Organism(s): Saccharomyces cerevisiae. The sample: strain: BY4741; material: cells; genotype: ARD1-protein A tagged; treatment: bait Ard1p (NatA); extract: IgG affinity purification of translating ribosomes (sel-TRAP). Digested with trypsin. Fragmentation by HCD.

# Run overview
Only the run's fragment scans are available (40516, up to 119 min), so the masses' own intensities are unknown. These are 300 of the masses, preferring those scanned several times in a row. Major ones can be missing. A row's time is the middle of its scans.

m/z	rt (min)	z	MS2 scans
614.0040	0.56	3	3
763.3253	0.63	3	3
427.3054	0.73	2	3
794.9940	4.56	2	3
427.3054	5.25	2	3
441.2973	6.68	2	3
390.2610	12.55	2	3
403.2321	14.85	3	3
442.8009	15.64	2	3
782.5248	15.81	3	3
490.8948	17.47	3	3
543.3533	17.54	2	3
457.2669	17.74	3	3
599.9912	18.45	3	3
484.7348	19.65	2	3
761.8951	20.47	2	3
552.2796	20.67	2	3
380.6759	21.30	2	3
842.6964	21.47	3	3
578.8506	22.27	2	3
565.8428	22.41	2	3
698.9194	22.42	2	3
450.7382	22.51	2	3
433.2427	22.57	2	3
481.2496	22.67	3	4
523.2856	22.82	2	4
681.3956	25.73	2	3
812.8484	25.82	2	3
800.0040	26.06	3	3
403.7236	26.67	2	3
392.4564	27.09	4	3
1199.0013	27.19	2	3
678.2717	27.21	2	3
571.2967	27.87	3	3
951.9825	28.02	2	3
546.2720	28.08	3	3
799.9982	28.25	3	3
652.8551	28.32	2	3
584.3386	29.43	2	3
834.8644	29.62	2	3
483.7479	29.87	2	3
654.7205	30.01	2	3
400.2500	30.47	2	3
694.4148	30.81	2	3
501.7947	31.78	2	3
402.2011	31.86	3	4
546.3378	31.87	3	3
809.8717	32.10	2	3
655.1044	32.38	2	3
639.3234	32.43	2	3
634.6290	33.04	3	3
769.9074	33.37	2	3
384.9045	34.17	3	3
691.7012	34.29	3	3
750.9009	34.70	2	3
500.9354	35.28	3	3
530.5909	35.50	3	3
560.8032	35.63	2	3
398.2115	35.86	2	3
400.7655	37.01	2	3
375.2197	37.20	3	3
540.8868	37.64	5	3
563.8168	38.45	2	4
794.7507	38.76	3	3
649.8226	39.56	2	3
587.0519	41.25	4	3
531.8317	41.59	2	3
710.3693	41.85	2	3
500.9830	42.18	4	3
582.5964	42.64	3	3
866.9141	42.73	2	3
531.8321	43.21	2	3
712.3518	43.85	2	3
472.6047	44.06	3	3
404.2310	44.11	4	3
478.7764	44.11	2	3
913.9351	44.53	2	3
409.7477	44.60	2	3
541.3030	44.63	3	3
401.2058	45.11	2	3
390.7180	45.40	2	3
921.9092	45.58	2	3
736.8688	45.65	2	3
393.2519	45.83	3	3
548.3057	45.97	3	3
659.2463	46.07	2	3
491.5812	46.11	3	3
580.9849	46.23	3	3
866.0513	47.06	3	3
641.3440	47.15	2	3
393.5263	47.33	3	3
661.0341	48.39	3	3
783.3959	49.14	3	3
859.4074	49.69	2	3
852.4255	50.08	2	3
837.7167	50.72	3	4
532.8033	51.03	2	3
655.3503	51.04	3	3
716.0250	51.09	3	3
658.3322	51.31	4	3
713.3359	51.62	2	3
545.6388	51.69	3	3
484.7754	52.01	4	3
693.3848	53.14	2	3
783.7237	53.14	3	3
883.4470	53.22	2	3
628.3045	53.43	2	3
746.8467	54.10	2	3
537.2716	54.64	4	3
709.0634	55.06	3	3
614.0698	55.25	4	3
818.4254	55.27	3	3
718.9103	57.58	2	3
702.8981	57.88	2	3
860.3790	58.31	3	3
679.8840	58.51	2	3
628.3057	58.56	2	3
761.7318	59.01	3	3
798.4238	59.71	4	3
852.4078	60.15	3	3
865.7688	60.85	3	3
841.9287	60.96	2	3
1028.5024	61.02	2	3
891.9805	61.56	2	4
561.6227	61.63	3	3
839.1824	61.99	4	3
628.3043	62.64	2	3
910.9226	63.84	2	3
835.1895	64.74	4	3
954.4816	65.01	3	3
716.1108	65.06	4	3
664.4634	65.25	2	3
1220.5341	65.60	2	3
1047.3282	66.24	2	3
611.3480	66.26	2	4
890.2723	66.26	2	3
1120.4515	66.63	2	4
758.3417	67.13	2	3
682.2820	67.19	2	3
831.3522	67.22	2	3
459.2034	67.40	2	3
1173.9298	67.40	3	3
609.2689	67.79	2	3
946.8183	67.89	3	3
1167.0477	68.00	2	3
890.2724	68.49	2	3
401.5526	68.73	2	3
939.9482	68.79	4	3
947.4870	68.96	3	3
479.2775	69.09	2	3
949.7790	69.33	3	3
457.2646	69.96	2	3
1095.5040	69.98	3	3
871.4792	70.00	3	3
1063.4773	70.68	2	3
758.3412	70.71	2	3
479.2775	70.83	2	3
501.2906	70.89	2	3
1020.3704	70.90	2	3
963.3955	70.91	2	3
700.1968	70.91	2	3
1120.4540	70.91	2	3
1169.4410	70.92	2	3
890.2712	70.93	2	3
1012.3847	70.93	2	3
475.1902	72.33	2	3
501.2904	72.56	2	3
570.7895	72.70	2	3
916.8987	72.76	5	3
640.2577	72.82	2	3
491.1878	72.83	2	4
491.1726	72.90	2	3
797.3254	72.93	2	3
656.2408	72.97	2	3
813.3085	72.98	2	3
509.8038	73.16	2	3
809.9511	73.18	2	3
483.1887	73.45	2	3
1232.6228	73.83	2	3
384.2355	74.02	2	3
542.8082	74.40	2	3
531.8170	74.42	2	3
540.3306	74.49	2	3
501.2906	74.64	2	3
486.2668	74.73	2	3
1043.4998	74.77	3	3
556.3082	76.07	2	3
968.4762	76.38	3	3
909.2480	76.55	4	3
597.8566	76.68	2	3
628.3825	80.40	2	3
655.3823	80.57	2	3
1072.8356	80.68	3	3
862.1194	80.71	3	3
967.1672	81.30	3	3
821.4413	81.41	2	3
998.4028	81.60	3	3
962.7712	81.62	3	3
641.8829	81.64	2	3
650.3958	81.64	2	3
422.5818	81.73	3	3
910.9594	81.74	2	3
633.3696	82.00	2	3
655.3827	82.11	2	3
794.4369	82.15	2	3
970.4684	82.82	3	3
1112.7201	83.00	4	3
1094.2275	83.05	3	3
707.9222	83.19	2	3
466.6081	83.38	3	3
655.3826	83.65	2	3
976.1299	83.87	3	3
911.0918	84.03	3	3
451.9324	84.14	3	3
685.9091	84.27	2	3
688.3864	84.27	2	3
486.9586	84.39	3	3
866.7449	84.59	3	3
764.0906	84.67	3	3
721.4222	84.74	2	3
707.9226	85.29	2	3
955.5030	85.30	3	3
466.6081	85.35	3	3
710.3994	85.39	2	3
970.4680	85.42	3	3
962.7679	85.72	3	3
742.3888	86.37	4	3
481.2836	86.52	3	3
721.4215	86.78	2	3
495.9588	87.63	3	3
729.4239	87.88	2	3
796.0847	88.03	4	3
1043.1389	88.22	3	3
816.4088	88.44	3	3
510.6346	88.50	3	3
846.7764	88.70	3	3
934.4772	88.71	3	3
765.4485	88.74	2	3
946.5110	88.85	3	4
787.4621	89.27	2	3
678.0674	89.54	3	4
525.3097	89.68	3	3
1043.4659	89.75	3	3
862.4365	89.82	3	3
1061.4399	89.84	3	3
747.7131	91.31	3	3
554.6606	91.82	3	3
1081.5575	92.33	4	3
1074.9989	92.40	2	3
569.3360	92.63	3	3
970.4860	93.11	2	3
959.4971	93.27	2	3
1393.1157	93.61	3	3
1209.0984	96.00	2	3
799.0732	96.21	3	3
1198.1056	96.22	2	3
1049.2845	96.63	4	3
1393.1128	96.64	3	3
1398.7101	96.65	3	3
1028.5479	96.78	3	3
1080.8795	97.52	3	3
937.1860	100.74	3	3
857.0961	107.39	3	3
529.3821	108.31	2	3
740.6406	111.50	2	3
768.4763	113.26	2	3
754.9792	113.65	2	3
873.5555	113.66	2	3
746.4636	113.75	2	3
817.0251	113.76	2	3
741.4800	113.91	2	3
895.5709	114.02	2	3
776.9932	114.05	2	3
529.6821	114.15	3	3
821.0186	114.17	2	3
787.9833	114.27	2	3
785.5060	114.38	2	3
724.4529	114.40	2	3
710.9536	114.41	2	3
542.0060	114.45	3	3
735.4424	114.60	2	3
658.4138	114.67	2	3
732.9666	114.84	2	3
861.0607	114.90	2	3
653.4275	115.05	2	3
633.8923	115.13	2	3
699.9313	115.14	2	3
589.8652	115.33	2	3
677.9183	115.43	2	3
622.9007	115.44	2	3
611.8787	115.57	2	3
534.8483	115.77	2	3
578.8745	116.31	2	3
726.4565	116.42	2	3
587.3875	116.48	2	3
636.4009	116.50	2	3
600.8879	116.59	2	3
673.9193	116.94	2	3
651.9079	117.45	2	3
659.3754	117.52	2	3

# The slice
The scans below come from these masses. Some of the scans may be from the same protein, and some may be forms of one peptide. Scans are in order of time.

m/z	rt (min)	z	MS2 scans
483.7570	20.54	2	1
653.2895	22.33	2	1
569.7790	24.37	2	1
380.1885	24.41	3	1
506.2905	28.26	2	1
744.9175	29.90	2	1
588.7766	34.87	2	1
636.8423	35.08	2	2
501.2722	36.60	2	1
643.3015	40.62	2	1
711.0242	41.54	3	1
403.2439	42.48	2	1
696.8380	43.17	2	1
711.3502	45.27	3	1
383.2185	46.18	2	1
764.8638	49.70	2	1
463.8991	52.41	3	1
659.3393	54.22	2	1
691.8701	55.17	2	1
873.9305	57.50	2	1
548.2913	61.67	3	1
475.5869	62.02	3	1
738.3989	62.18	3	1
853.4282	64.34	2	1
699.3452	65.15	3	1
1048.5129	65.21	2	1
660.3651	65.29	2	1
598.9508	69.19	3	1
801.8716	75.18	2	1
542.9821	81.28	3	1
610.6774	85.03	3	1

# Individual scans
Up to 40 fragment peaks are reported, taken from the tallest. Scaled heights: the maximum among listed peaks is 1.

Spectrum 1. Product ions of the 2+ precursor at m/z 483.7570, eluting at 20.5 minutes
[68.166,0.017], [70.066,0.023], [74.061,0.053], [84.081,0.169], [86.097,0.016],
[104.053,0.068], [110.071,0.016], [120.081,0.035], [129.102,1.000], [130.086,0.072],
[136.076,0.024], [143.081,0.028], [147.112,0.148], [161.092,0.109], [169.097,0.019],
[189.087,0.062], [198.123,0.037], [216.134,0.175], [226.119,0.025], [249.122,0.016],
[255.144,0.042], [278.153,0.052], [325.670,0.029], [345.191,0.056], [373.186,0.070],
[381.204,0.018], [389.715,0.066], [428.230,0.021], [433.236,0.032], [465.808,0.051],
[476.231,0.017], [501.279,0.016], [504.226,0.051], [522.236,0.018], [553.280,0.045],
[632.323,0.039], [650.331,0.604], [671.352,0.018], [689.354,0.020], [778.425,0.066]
Peak annotations:
- 147.112: y1 +K
- 278.153: y2 +M
- 553.280: y5 +AGF
- 650.331: y6 +P
- 325.670: y6^2+
- 778.425: y7 +K
- 389.715: y7^2+
- 433.236: y8^2+ +S
- 189.087: b2 +TS
- 689.354: b7
- 129.102: y1-18
- 130.086: y1-17
- 381.204: y7-17^2+
- 671.352: b7-18
- 74.061: a1
- 161.092: a2
- 169.097: int PA
- 198.123: int SK-18
- 216.134: int SK
- 226.119: int PAG
- 373.186: int PAGF
- 504.226: int PAGFM
- 70.066: immonium P
- 84.081: immonium K-17
- 104.053: immonium M
- 120.081: immonium F
Peptide candidates:
* TSKPAGFMK | 0.99
Protein: Small ribosomal subunit protein uS19 (RPS15, Q01855)

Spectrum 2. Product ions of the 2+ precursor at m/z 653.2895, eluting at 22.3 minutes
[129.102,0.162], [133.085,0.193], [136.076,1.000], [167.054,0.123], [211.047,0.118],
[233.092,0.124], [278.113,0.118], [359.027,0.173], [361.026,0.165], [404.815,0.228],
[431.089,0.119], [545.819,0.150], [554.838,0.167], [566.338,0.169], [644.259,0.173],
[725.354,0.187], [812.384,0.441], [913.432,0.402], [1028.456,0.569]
Peak annotations:
- 725.354: y6
- 812.384: y7 +S
- 913.432: y8 +T
- 1028.456: y9 +D
- 278.113: b2 +YN
- 136.076: immonium Y
Peptide candidates:
* YNDTSFQTSSR | 0.90
Protein: CTD kinase subunit alpha (CTK1, Q03957)

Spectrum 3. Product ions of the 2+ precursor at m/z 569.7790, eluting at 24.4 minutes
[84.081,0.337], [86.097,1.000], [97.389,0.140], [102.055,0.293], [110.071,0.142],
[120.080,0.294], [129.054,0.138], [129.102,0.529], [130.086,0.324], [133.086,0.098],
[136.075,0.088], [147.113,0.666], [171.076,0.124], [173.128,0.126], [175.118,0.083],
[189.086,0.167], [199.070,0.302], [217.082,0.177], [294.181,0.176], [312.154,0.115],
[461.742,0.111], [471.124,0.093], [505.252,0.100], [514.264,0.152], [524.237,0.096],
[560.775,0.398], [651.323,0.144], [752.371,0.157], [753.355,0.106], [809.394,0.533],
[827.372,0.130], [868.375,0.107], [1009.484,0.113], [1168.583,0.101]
Peak annotations:
- 147.113: y1 +K
- 294.181: y2 +F
- 514.264: y4 +GY
- 651.323: y5 +H
- 752.371: y6 +T
- 809.394: y7 +G
- 461.742: y8^2+ +L
- 505.252: y9^2+ +S
- 217.082: b2 +ES
- 129.102: y1-18
- 130.086: y1-17
- 199.070: b2-18
- 312.154: b3-18
- 827.372: b8-18
- 102.055: a1
- 189.086: a2
- 560.775: precursor-18^2+
- 84.081: immonium K-17
- 86.097: immonium L/I
- 110.071: immonium H
- 120.080: immonium F
- 136.075: immonium Y
Peptide candidates:
* ESLGTHGYFK | 0.99
Protein: Ribosome biogenesis protein TSR1 (TSR1, Q07381)

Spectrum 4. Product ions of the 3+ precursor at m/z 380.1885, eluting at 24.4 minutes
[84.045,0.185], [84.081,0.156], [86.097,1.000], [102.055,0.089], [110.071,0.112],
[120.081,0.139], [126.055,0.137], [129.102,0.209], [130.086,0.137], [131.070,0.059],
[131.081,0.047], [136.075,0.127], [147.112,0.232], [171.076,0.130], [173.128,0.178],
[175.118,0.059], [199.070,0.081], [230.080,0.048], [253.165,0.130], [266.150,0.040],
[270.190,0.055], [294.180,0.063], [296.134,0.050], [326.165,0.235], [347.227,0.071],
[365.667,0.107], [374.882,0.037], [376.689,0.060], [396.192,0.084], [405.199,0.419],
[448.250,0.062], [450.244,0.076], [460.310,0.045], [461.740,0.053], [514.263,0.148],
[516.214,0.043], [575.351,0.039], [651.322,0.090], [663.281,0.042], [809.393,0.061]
Same neutral mass as scan 3, at another charge and at about the same time. Shared peaks include that scan's y1, y2, y4, y5, y7 and y8^2+.
Peak annotations:
- 147.112: y1 +K
- 294.180: y2 +F
- 514.263: y4 +GY
- 651.322: y5 +H
- 326.165: y5^2+
- 376.689: y6^2+ +T
- 809.393: y7 +G
- 405.199: y7^2+
- 461.740: y8^2+ +L
- 129.102: y1-18
- 130.086: y1-17
- 396.192: y7-18^2+
- 199.070: b2-18
- 102.055: a1
- 296.134: int GTH
- 84.045: immonium E-18
- 84.081: immonium K-17
- 86.097: immonium L/I
- 110.071: immonium H
- 120.081: immonium F
- 136.075: immonium Y
Peptide candidates:
* ESLGTHGYFK | 0.99
Protein: Ribosome biogenesis protein TSR1 (TSR1, Q07381)

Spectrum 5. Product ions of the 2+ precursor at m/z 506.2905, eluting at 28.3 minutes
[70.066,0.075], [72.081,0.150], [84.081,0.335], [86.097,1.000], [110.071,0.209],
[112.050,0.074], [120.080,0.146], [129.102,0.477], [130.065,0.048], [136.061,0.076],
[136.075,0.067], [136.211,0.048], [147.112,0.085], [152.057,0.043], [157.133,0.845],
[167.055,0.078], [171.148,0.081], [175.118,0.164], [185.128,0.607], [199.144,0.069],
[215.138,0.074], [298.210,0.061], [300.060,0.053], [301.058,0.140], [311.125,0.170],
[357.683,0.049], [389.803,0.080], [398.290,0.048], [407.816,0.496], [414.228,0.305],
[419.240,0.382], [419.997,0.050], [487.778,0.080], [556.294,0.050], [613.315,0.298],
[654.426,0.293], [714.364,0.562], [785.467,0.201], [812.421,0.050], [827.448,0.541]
Peak annotations:
- 175.118: y1 +R
- 419.240: y3 +PF
- 556.294: y4 +H
- 613.315: y5 +G
- 714.364: y6 +T
- 357.683: y6^2+
- 827.448: y7 +L
- 414.228: y7^2+
- 185.128: b2 +AI
- 298.210: b3 +L
- 157.133: a2
- 215.138: int LT
- 70.066: immonium P
- 86.097: immonium L/I
- 110.071: immonium H
- 120.080: immonium F
Peptide candidates:
* AILTGHPFR | 0.99
Protein: Ribosome biogenesis protein TSR1 (TSR1, Q07381)

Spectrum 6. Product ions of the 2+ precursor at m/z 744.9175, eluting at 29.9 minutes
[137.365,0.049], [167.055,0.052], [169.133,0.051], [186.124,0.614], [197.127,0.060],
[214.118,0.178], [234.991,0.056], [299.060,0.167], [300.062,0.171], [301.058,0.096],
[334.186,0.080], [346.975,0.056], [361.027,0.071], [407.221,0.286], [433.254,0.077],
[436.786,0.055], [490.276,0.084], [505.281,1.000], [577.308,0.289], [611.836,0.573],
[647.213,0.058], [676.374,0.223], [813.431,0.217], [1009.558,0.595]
Peak annotations: -
Peptide candidates: unidentified

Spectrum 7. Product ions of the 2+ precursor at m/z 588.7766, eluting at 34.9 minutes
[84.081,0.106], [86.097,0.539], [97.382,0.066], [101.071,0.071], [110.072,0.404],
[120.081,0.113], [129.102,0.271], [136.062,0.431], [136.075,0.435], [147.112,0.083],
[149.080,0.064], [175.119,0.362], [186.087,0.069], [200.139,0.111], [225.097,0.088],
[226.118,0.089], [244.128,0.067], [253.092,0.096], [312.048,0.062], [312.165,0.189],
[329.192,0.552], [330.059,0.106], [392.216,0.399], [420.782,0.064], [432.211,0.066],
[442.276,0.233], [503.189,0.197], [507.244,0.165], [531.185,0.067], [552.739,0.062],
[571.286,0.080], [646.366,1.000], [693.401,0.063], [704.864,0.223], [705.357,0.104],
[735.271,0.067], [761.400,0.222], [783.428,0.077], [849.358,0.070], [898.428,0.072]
Peak annotations:
- 175.119: y1 +R
- 329.192: y3 +PG
- 442.276: y4 +L
- 646.366: y6 +GF
- 783.428: y7 +H
- 392.216: y7^2+
- 507.244: y9^2+ +DD
- 531.185: b4
- 735.271: b6 +GF
- 312.165: y3-17
- 503.189: a4
- 225.097: int DH-28
- 253.092: int DH
- 86.097: immonium L/I
- 110.072: immonium H
- 120.081: immonium F
- 136.075: immonium Y
Peptide candidates:
* YDDHGFLPGR | 0.99
Protein: Ribosome biogenesis protein TSR1 (TSR1, Q07381)

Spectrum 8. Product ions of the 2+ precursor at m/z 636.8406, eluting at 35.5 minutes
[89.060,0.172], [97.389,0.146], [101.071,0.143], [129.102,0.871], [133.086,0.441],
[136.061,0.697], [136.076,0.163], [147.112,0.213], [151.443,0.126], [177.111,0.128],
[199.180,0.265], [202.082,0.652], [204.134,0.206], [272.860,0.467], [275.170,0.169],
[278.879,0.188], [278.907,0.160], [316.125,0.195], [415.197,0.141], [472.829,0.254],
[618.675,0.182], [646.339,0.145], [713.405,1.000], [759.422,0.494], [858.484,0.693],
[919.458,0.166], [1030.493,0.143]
Peak annotations:
- 147.112: y1 +K
- 204.134: y2 +G
- 275.170: y3 +A
- 646.339: y6 +IEE
- 759.422: y7 +I
- 858.484: y8 +V
- 202.082: b2 +NS
- 316.125: b3 +N
- 415.197: b4 +V
- 129.102: y1-18
Peptide candidates:
* NSNVVIIEEAGK | 0.99
Protein: Nonsense-mediated mRNA decay protein 3 (UPF3, P48412)

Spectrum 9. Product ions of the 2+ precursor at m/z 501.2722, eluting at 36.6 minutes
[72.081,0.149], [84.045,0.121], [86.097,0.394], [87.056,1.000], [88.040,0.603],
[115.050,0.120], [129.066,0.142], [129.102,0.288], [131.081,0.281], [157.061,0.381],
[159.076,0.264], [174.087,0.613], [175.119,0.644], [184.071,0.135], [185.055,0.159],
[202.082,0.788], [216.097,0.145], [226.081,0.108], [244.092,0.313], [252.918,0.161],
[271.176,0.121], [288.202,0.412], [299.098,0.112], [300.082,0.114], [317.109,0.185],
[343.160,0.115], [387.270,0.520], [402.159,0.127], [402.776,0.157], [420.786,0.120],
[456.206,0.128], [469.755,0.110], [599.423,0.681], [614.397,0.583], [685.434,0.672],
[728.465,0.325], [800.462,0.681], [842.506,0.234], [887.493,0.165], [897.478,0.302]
Peak annotations:
- 175.119: y1 +R
- 288.202: y2 +L
- 387.270: y3 +V
- 614.397: y5 +LN
- 685.434: y6 +A
- 800.462: y7 +D
- 887.493: y8 +S
- 202.082: b2 +NS
- 317.109: b3 +D
- 271.176: y2-17
- 184.071: b2-18
- 185.055: b2-17
- 299.098: b3-18
- 300.082: b3-17
- 87.056: a1
- 174.087: a2
- 72.081: immonium V
- 86.097: immonium L/I
- 88.040: immonium D
Peptide candidates:
* NSDALNVLR | 0.99
Protein: Ribosome biogenesis protein TSR1 (TSR1, Q07381)
Probably co-isolated: ASNEVLVLR [z=2] - b2 159.076, b4 402.159, y5 599.423, y6 728.465, y7 842.506

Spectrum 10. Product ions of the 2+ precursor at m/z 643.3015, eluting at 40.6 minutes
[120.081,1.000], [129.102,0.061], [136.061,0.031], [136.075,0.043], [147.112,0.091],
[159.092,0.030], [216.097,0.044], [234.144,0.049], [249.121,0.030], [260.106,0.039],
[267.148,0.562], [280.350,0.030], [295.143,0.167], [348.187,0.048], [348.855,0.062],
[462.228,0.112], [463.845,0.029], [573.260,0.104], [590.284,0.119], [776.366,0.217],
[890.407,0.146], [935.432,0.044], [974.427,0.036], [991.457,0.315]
Peak annotations:
- 147.112: y1 +K
- 234.144: y2 +S
- 348.187: y3 +N
- 462.228: y4 +N
- 590.284: y5 +Q
- 776.366: y6 +W
- 890.407: y7 +N
- 991.457: y8 +T
- 295.143: b2 +FF
- 129.102: y1-18
- 573.260: y5-17
- 974.427: y8-17
- 267.148: a2
- 216.097: int TN
- 249.121: int FT
- 120.081: immonium F
- 159.092: immonium W
Peptide candidates:
* FFTNWQNNSK | 0.99
Protein: Vacuolar membrane protein PEP3 (PEP3, P27801)

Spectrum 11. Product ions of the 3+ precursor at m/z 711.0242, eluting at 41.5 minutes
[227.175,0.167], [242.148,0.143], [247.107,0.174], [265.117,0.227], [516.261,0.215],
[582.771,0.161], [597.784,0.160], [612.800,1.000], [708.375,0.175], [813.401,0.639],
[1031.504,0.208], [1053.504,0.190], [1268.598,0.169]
Peak annotations:
- 708.375: y6
- 1053.504: y10
- 1268.598: y12 +SQ
- 813.401: y15^2+ +PLF
- 265.117: b2 +YT
- 582.771: y11-17^2+
- 247.107: b2-18
- 242.148: int IQ
Peptide candidates:
* YTIQPLFSQGSNSPNNVHK | 0.90
Protein: Ribosome biogenesis protein TSR1 (TSR1, Q07381)

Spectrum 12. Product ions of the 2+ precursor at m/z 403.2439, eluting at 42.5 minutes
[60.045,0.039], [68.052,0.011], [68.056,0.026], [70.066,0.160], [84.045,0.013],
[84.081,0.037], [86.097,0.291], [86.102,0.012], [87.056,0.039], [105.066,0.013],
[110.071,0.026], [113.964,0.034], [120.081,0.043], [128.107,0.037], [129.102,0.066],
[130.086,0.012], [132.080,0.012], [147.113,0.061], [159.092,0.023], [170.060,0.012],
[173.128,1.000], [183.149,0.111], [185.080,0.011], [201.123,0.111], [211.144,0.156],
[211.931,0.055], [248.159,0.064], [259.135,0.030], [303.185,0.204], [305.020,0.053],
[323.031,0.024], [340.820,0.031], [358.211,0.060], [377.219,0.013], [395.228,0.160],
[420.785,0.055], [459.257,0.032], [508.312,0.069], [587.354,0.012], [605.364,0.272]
Peak annotations:
- 147.113: y1 +K
- 248.159: y2 +T
- 395.228: y3 +F
- 508.312: y4 +L
- 605.364: y5 +P
- 303.185: y5^2+
- 201.123: b2 +SI
- 129.102: y1-18
- 130.086: y1-17
- 377.219: y3-18
- 587.354: y5-18
- 60.045: a1
- 173.128: a2
- 183.149: int IP-28
- 211.144: int IP
- 358.211: int PLF
- 459.257: int PLFT
- 70.066: immonium P
- 84.081: immonium K-17
- 86.097: immonium L/I
- 120.081: immonium F
Peptide candidates:
* SIPLFTK | 0.99
Protein: Ribosome biogenesis protein TSR1 (TSR1, Q07381)

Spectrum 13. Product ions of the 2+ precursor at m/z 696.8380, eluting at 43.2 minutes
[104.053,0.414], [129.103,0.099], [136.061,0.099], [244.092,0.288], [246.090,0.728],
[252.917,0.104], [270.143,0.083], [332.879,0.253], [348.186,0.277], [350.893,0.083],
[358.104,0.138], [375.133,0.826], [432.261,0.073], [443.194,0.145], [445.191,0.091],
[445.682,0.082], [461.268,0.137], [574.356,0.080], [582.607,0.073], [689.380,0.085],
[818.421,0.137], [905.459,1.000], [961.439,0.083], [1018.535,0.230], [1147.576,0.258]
Peak annotations:
- 348.186: y3 +NSK
- 461.268: y4 +I
- 574.356: y5 +I
- 689.380: y6 +D
- 818.421: y7 +E
- 905.459: y8 +S
- 1018.535: y9 +I
- 1147.576: y10 +E
- 246.090: b2 +MN
- 375.133: b3 +E
- 129.103: y1-18
- 358.104: b3-17
- 244.092: int NE
- 445.191: int ISED
- 104.053: immonium M
Peptide candidates:
* MNEISEDIINSK | 0.99
Protein: Vacuolar membrane protein PEP3 (PEP3, P27801)

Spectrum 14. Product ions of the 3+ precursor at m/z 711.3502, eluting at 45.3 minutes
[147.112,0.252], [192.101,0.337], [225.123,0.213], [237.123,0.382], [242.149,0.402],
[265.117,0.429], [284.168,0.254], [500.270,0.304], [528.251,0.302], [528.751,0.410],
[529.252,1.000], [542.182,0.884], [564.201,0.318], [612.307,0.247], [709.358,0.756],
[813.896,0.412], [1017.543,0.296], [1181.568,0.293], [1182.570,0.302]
Peak annotations:
- 147.112: y1 +K
- 284.168: y2 +H
- 612.307: y5 +N[+0.9840]NV
- 709.358: y6 +P
- 813.896: y15^2+
- 265.117: b2 +YT
- 237.123: a2
Peptide candidates:
* YTIQPLFSQGSNSPN[+0.9840]NVHK | 0.45
* YTIQPLFSQGSNSPNN[+0.9840]VHK | 0.40
Localization is not certain.
Protein: Ribosome biogenesis protein TSR1 (TSR1, Q07381)

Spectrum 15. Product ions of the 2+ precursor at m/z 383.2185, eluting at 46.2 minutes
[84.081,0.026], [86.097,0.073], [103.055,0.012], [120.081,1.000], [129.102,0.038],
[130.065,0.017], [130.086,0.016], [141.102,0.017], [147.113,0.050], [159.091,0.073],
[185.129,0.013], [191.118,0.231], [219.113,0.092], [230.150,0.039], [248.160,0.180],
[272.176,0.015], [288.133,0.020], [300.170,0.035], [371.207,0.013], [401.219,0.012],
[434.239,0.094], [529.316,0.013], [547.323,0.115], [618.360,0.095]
Peak annotations:
- 147.113: y1 +K
- 248.160: y2 +T
- 547.323: y5 +KNG
- 618.360: y6 +A
- 219.113: b2 +FA
- 129.102: y1-18
- 130.086: y1-17
- 230.150: y2-18
- 401.219: y4-18
- 191.118: a2
- 84.081: immonium K-17
- 120.081: immonium F
Peptide candidates:
* FAKNGTK | 0.60
Protein: Homoserine kinase (THR1, A6ZST1), if the peptide is right

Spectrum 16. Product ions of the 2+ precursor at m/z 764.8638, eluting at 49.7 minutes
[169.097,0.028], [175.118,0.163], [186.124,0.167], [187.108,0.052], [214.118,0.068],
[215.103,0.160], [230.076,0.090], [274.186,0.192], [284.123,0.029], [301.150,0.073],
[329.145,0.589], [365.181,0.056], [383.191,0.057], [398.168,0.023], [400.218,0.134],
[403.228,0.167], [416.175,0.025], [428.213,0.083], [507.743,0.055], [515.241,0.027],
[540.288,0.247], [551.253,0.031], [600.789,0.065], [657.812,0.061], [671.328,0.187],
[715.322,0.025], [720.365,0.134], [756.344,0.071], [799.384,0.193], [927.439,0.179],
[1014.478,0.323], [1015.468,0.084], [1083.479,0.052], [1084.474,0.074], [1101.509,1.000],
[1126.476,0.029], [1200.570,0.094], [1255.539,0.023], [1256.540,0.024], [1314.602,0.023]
Peak annotations:
- 175.118: y1 +R
- 274.186: y2 +V
- 403.228: y3 +E
- 540.288: y4 +H
- 671.328: y5 +M
- 799.384: y6 +Q
- 927.439: y7 +Q
- 1014.478: y8 +S
- 507.743: y8^2+
- 1101.509: y9 +S
- 551.253: y9^2+
- 1200.570: y10 +V
- 600.789: y10^2+
- 1314.602: y11 +N
- 657.812: y11^2+
- 715.322: y12^2+ +D
- 215.103: b2 +VD
- 329.145: b3 +N
- 428.213: b4 +V
- 515.241: b5 +S
- 1126.476: b10
- 1255.539: b11 +E
- 1083.479: y9-18
- 1084.474: y9-17
- 187.108: a2
- 301.150: a3
- 400.218: a4
- 756.344: precursor-17^2+
- 186.124: int NV-28
- 214.118: int NV
- 230.076: int DN
- 416.175: int DNVS
- 1256.540: b11 13C
Peptide candidates:
* VDNVSSQQMHEVR | 0.99
Protein: Large ribosomal subunit protein uL10 (RPP0, P05317)

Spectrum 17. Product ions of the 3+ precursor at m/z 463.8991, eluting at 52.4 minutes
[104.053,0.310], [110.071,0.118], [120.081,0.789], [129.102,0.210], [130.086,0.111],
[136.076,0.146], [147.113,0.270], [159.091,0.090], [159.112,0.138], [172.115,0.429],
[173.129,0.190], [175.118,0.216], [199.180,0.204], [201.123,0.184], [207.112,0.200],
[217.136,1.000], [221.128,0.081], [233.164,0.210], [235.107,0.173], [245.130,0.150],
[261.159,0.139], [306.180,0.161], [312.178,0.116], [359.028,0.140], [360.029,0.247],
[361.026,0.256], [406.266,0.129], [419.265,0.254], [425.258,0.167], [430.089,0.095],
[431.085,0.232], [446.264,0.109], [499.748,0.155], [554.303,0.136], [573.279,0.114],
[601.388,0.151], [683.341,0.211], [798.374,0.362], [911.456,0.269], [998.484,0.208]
Peak annotations:
- 175.118: y1 +R
- 312.178: y2 +H
- 425.258: y3 +L
- 554.303: y4 +E
- 683.341: y5 +E
- 798.374: y6 +D
- 911.456: y7 +L
- 998.484: y8 +S
- 499.748: y8^2+
- 573.279: y9^2+ +F
- 245.130: b2 +MI
- 217.136: a2
- 173.129: int SL-28
- 201.123: int SL
- 207.112: int FS-28
- 233.164: int IF-28
- 235.107: int FS
- 261.159: int IF
- 104.053: immonium M
- 110.071: immonium H
- 120.081: immonium F
Peptide candidates:
* MIFSLDEELHR | 0.99
Protein: Serine/threonine-protein kinase YPK3 (YPK3, P38070)

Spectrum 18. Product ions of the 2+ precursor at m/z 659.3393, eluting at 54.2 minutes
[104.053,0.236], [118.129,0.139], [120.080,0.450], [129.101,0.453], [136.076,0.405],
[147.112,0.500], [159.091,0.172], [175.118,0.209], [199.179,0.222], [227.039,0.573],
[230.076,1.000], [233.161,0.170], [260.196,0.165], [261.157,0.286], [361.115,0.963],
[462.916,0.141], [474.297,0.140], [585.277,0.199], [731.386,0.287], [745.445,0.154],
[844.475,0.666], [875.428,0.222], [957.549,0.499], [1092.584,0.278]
Peak annotations:
- 147.112: y1 +K
- 260.196: y2 +I
- 731.386: y6
- 844.475: y7 +L
- 957.549: y8 +I
- 230.076: b2 +ND
- 361.115: b3 +M
- 129.101: y1-18
- 104.053: immonium M
Peptide candidates:
* NDMILENDIIK | 0.99
Protein: Vacuolar membrane protein PEP3 (PEP3, P27801)

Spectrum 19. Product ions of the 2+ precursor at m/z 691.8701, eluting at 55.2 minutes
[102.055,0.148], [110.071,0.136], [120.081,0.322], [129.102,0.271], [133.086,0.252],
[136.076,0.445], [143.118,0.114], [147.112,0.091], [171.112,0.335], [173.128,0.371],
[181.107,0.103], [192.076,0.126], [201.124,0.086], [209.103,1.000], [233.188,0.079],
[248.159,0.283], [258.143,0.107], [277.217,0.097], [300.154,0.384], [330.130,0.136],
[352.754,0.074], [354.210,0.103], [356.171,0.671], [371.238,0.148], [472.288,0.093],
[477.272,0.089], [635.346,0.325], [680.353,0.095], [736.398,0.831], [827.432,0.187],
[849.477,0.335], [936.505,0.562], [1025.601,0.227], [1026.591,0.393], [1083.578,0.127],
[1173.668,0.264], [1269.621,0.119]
Peak annotations:
- 371.238: y3 +PVR
- 472.288: y4 +T
- 635.346: y5 +Y
- 736.398: y6 +T
- 849.477: y7 +I
- 936.505: y8 +S
- 1083.578: y9 +F
- 1269.621: y11 +GE
- 171.112: b2 +LG
- 300.154: b3 +E
- 354.210: y3-17
- 143.118: a2
- 173.128: int SI-28
- 201.124: int SI
- 102.055: immonium E
- 120.081: immonium F
- 136.076: immonium Y
Peptide candidates:
* LGEFSITYTPVR | 0.99
Protein: Small ribosomal subunit protein uS19 (RPS15, Q01855)

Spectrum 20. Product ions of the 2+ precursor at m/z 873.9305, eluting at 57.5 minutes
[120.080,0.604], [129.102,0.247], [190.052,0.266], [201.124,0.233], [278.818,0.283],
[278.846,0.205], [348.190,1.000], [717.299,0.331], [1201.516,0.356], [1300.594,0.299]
Peak annotations:
- 717.299: y6
- 1201.516: y11
- 1300.594: y12 +V
- 201.124: b2 +SL
- 348.190: b3 +F
- 120.080: immonium F
Peptide candidates:
* SLFVVGVDNVSSQQMH | 0.90
Protein: Large ribosomal subunit protein uL10 (RPP0, P05317)

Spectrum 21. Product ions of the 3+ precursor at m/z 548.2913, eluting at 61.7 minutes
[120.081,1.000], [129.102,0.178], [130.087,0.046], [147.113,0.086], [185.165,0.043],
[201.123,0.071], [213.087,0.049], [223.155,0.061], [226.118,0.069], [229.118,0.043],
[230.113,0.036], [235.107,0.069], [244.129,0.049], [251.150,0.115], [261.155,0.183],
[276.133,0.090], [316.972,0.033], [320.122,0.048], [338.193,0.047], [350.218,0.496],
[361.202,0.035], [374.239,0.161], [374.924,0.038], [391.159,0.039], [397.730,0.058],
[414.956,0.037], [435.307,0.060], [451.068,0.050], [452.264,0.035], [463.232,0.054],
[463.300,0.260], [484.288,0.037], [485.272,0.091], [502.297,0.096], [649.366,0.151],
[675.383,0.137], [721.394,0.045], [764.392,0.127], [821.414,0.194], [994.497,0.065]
Peak annotations:
- 147.113: y1 +K
- 261.155: y2 +N
- 374.239: y3 +L
- 502.297: y4 +Q
- 649.366: y5 +F
- 764.392: y6 +D
- 821.414: y7 +G
- 350.218: b3 +LVH
- 463.300: b4 +I
- 675.383: b6 +PD
- 338.193: b6^2+
- 994.497: b9 +FGD
- 129.102: y1-18
- 130.087: y1-17
- 244.129: y2-17
- 484.288: y4-18
- 485.272: y4-17
- 185.165: a2
- 435.307: a4
- 213.087: int PD
- 223.155: int HI-28
- 251.150: int HI
- 276.133: int FQ
- 320.122: int DFG
- 391.159: int DFQ
- 463.232: int HIPD
- 120.081: immonium F
Peptide candidates:
* LVHIPDFGDFQLNK | 0.99
Protein: Ribosome biogenesis protein TSR1 (TSR1, Q07381)

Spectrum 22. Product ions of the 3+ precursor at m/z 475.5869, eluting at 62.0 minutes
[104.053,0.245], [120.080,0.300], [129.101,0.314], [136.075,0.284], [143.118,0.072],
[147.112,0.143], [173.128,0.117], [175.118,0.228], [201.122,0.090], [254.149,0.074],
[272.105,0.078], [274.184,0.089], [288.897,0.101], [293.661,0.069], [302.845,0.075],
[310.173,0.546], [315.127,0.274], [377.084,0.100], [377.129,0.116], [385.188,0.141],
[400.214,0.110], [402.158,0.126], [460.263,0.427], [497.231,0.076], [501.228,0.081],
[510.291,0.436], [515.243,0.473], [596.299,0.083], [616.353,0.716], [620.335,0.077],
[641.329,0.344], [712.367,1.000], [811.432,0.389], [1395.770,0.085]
Peak annotations:
- 147.112: y1 +K
- 310.173: y2 +Y
- 510.291: y4 +SL
- 641.329: y5 +M
- 712.367: y6 +A
- 811.432: y7 +V
- 201.122: b2 +LS
- 400.214: b4 +AQ
- 515.243: b5 +D
- 129.101: y1-18
- 254.149: b3-18
- 497.231: b5-18
- 596.299: b6-18
- 173.128: a2
- 315.127: int AQD
- 402.158: int SAQD
- 104.053: immonium M
- 136.075: immonium Y
Peptide candidates:
* LSAQDVVAMSLYK | 0.99
Protein: Ribosome biogenesis protein TSR1 (TSR1, Q07381)

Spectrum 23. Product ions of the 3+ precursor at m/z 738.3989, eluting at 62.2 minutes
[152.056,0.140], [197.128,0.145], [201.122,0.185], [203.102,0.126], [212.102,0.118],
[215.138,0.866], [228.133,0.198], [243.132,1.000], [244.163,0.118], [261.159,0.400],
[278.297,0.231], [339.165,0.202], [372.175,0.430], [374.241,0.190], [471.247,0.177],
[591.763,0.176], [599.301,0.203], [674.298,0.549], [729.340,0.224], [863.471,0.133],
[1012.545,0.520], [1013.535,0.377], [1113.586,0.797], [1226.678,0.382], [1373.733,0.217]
Peak annotations:
- 1012.545: y9
- 1113.586: y10 +T
- 1226.678: y11 +L
- 1373.733: y12 +F
- 243.132: b2 +IE
- 372.175: b3 +E
- 471.247: b4 +V
- 599.301: b5 +Q
- 863.471: y15-17^2+
- 215.138: a2
- 228.133: int VQ
- 261.159: int FL
Peptide candidates:
* IEEVQLQFLTGNTELTHLK | 0.90
Protein: Vacuolar membrane protein PEP3 (PEP3, P27801)

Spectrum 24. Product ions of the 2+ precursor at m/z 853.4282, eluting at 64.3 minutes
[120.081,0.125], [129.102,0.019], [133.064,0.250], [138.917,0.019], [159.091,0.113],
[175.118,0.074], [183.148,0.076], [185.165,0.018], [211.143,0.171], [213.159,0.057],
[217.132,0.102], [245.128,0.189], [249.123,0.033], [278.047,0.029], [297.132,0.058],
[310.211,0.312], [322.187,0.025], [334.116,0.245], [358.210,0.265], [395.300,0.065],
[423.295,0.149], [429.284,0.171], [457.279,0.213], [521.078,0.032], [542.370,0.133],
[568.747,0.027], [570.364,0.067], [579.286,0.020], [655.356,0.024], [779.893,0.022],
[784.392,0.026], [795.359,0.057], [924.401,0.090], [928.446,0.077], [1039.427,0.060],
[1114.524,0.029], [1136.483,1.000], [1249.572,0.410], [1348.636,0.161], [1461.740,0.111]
Peak annotations:
- 175.118: y1 +R
- 579.286: y4 +QFE
- 795.359: y6 +SE
- 924.401: y7 +E
- 1039.427: y8 +D
- 1136.483: y9 +P
- 568.747: y9^2+
- 1249.572: y10 +L
- 1348.636: y11 +V
- 1461.740: y12 +L
- 779.893: y13^2+ +P
- 245.128: b2 +FP
- 358.210: b3 +L
- 457.279: b4 +V
- 570.364: b5 +L
- 217.132: a2
- 429.284: a4
- 542.370: a5
- 183.148: int PL-28
- 185.165: int LV-28
- 211.143: int PL
- 213.159: int LV
- 310.211: int PLV
- 423.295: int PLVL
- 120.081: immonium F
Peptide candidates:
* FPLVLPDESEQFER | 0.99
Protein: Vacuolar membrane protein PEP3 (PEP3, P27801)

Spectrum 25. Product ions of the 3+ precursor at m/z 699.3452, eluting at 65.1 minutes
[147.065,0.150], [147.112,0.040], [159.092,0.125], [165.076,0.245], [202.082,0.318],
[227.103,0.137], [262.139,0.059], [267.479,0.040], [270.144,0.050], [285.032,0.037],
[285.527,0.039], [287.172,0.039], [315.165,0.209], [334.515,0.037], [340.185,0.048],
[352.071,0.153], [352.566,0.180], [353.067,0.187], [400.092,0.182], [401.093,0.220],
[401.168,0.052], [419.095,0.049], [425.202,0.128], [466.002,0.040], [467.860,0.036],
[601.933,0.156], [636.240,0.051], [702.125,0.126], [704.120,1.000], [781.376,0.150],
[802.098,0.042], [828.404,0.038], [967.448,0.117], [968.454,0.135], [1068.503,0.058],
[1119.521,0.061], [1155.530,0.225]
Peak annotations:
- 147.112: y1 +K
- 262.139: y2 +D
- 425.202: y3 +Y
- 781.376: y6 +NEI
- 967.448: y7 +W
- 1068.503: y8 +T
- 1155.530: y9 +S
- 202.082: b2 +SN
- 315.165: b3 +I
- 828.404: b8
- 287.172: a3
- 340.185: int PEI
- 401.168: int SSPE
- 159.092: immonium W
- 968.454: y7 13C
Peptide candidates:
* SNILSSPEISTWNEIYDK | 0.99
Protein: Deadenylation-dependent mRNA-decapping factor PAT1 (PAT1, P25644)

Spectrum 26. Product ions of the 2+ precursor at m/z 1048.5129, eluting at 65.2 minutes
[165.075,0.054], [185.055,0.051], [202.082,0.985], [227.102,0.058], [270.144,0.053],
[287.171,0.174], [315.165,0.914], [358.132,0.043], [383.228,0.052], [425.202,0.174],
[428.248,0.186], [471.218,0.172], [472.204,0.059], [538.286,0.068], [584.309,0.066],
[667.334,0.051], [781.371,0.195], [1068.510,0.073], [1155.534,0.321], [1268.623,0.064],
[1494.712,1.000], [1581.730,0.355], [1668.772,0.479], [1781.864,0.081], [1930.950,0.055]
Same neutral mass as scan 25, in a different charge state and at about the same time. Recurring here: scan 25's b2, b3, y3, y6, y8 and y9.
Peak annotations:
- 425.202: y3 +YDK
- 538.286: y4 +I
- 667.334: y5 +E
- 781.371: y6 +N
- 1068.510: y8 +TW
- 1155.534: y9 +S
- 1268.623: y10 +I
- 1494.712: y12 +PE
- 1581.730: y13 +S
- 1668.772: y14 +S
- 1781.864: y15 +L
- 202.082: b2 +SN
- 315.165: b3 +I
- 428.248: b4 +L
- 185.055: b2-17
- 584.309: b6-18
- 287.171: a3
- 227.102: int PE
Peptide candidates:
* SNILSSPEISTWNEIYDK | 0.99
Protein: Deadenylation-dependent mRNA-decapping factor PAT1 (PAT1, P25644)

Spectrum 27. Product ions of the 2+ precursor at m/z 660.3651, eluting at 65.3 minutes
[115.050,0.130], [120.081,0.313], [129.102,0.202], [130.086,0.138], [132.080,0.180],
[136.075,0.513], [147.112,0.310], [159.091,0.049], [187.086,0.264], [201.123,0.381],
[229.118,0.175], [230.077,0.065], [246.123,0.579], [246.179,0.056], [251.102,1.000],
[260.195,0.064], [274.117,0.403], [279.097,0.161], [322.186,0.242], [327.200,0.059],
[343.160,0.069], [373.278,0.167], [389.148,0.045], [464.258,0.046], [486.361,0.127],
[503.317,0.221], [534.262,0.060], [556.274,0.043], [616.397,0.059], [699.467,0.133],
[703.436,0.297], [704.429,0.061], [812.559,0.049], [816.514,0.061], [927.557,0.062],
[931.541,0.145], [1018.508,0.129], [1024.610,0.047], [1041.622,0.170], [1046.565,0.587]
Peak annotations:
- 147.112: y1 +K
- 260.195: y2 +I
- 373.278: y3 +L
- 486.361: y4 +I
- 699.467: y6 +NV
- 812.559: y7 +L
- 1041.622: y9 +ND
- 279.097: b2 +DY
- 129.102: y1-18
- 130.086: y1-17
- 251.102: a2
- 327.200: int LNV
- 343.160: int NDL
- 136.075: immonium Y
Peptide candidates:
* DYNDLNVILIK | 0.99
Protein: Vacuolar membrane protein PEP3 (PEP3, P27801)
Probably co-isolated: SWDDLSIGSIVK [z=2] - y2 246.179, b2 274.117, y5 503.317, y6 616.397, y8 816.514, y9 931.541, y10 1046.565

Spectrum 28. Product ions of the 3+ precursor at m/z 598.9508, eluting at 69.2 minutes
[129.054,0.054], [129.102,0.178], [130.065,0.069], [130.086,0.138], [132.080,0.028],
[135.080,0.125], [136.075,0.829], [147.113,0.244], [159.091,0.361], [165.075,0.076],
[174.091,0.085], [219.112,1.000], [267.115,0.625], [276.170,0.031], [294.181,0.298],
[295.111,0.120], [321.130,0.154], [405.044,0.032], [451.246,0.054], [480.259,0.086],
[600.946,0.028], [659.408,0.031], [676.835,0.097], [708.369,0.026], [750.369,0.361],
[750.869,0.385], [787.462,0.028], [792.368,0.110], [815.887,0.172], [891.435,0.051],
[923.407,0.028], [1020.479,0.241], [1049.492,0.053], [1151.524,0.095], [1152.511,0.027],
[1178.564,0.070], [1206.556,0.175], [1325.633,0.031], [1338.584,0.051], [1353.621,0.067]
Peak annotations:
- 147.113: y1 +K
- 294.181: y2 +F
- 480.259: y3 +W
- 708.369: y5 +VE
- 1049.492: y8 +PED
- 676.835: y10^2+ +FR
- 750.369: y11^2+ +F
- 815.887: y12^2+ +M
- 295.111: b2 +YM
- 129.102: y1-18
- 130.086: y1-17
- 276.170: y2-18
- 267.115: a2
- 451.246: int FFR
- 136.075: immonium Y
- 159.091: immonium W
- 750.869: y11^2+ 13C
Peptide candidates:
* YMFFRPEDVEWFK at M+1 | 0.99
Protein: Ribosome biogenesis protein TSR1 (TSR1, Q07381)

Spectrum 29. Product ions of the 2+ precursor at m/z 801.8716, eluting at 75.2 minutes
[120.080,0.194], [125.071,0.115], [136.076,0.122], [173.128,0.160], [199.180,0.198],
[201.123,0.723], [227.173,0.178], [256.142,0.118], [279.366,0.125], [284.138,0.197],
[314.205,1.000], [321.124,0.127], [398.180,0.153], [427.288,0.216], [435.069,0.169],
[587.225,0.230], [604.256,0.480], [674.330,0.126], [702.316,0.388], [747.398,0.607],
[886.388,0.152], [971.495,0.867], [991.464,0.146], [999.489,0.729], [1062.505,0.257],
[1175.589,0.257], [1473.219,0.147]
Peak annotations:
- 321.124: y3 +NGM
- 604.256: y5 +PW
- 702.316: b5
- 999.489: b8 +PSL
- 587.225: y5-17
- 674.330: a5
- 971.495: a8
- 398.180: int PWN
Peptide candidates:
* RMWPMPSLPWNGM | 0.90
Protein: Ribosome biogenesis protein TSR1 (TSR1, Q07381)
Probably co-isolated: SLLILAEDPFLENK [z=2] - b2 201.123, b3 314.205, b4 427.288, y9 1062.505, y10 1175.589

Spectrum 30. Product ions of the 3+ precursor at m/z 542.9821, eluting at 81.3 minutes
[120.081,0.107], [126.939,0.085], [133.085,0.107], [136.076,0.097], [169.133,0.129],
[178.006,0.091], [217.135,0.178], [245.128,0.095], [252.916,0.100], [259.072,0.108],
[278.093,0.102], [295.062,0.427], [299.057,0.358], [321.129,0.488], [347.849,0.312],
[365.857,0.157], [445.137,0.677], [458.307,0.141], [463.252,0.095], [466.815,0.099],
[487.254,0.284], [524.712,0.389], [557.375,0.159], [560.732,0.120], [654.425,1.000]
Peak annotations:
- 458.307: y4
- 557.375: y5 +V
- 654.425: y6 +P
- 245.128: b2 +MI
- 217.135: a2
- 487.254: int IEPF
- 120.081: immonium F
Peptide candidates:
* MIEPFLEIPVGIIR | 0.90
Protein: Trafficking protein particle complex subunit 33 (TRS33, Q99394)

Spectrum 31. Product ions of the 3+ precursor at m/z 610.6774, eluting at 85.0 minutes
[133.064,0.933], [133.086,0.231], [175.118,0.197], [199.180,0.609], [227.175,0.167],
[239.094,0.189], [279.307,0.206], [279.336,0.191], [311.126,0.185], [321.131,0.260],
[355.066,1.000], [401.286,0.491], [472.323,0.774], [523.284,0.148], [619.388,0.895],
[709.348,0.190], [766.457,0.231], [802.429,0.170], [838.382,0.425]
Peak annotations:
- 175.118: y1 +R
- 401.286: y3 +IL
- 472.323: y4 +A
- 619.388: y5 +F
- 766.457: y6 +F
- 802.429: y14^2+
- 227.175: b2 +LL
- 199.180: a2
- 523.284: int PPNLT
Peptide candidates:
* LLPPNLTADEFFAILR | 0.90
Protein: Nonsense-mediated mRNA decay protein 3 (UPF3, P48412)

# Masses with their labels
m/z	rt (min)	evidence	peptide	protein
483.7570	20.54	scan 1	TSKPAGFMK	RPS15
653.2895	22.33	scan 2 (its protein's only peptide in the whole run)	YNDTSFQTSSR	CTK1 (rests on one peptide)
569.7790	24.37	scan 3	ESLGTHGYFK	TSR1
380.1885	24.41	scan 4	ESLGTHGYFK	TSR1
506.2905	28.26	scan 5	AILTGHPFR	TSR1
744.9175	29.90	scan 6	no label	-
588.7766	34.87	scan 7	YDDHGFLPGR	TSR1
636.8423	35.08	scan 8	NSNVVIIEEAGK	UPF3
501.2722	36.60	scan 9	NSDALNVLR	TSR1
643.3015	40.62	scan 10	FFTNWQNNSK	PEP3
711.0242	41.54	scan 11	YTIQPLFSQGSNSPNNVHK	TSR1
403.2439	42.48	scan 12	SIPLFTK	TSR1
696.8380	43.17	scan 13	MNEISEDIINSK	PEP3
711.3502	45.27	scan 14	YTIQPLFSQGSNSPN[+0.9840]NVHK (site uncertain)	TSR1
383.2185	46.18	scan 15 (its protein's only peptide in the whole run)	FAKNGTK (uncertain)	THR1, if the peptide is right (rests on one peptide)
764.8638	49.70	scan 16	VDNVSSQQMHEVR	RPP0
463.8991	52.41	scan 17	MIFSLDEELHR	YPK3
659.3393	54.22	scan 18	NDMILENDIIK	PEP3
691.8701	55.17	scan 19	LGEFSITYTPVR	RPS15
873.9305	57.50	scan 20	SLFVVGVDNVSSQQMH	RPP0
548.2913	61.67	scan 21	LVHIPDFGDFQLNK	TSR1
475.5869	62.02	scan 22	LSAQDVVAMSLYK	TSR1
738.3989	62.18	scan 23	IEEVQLQFLTGNTELTHLK	PEP3
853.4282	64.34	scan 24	FPLVLPDESEQFER	PEP3
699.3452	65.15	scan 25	SNILSSPEISTWNEIYDK	PAT1
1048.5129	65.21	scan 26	SNILSSPEISTWNEIYDK	PAT1
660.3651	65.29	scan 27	DYNDLNVILIK	PEP3
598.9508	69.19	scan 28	YMFFRPEDVEWFK at M+1	TSR1
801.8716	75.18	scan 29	RMWPMPSLPWNGM	TSR1
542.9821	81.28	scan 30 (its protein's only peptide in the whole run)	MIEPFLEIPVGIIR	TRS33 (rests on one peptide)
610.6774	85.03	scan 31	LLPPNLTADEFFAILR	UPF3

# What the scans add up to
- Scans 1 and 19: 2 peptides of Small ribosomal subunit protein uS19 (RPS15, Q01855). These scans cover residues 50-58 and 116-127 of its 142 residues.
- Scans 3, 4, 5, 7, 9, 11, 12, 14, 21, 22, 28 and 29: 10 peptides of Ribosome biogenesis protein TSR1 (TSR1, Q07381). These scans cover residues 232-240, 292-305, 374-383, 623-641, 701-709, 719-738, 747-756 and 763-788 of its 788 residues.
- Scans 8 and 31: 2 peptides of Nonsense-mediated mRNA decay protein 3 (UPF3, P48412). These scans cover residues 92-107 and 320-331 of its 387 residues.
- Scans 10, 13, 18, 23, 24 and 27: 6 peptides of Vacuolar membrane protein PEP3 (PEP3, P27801). These scans cover residues 6-24, 178-191, 412-422, 587-596, 642-652 and 789-800 of its 918 residues.
- Scans 16 and 20: 2 peptides of Large ribosomal subunit protein uL10 (RPP0, P05317). These scans cover residues 24-42 of its 312 residues.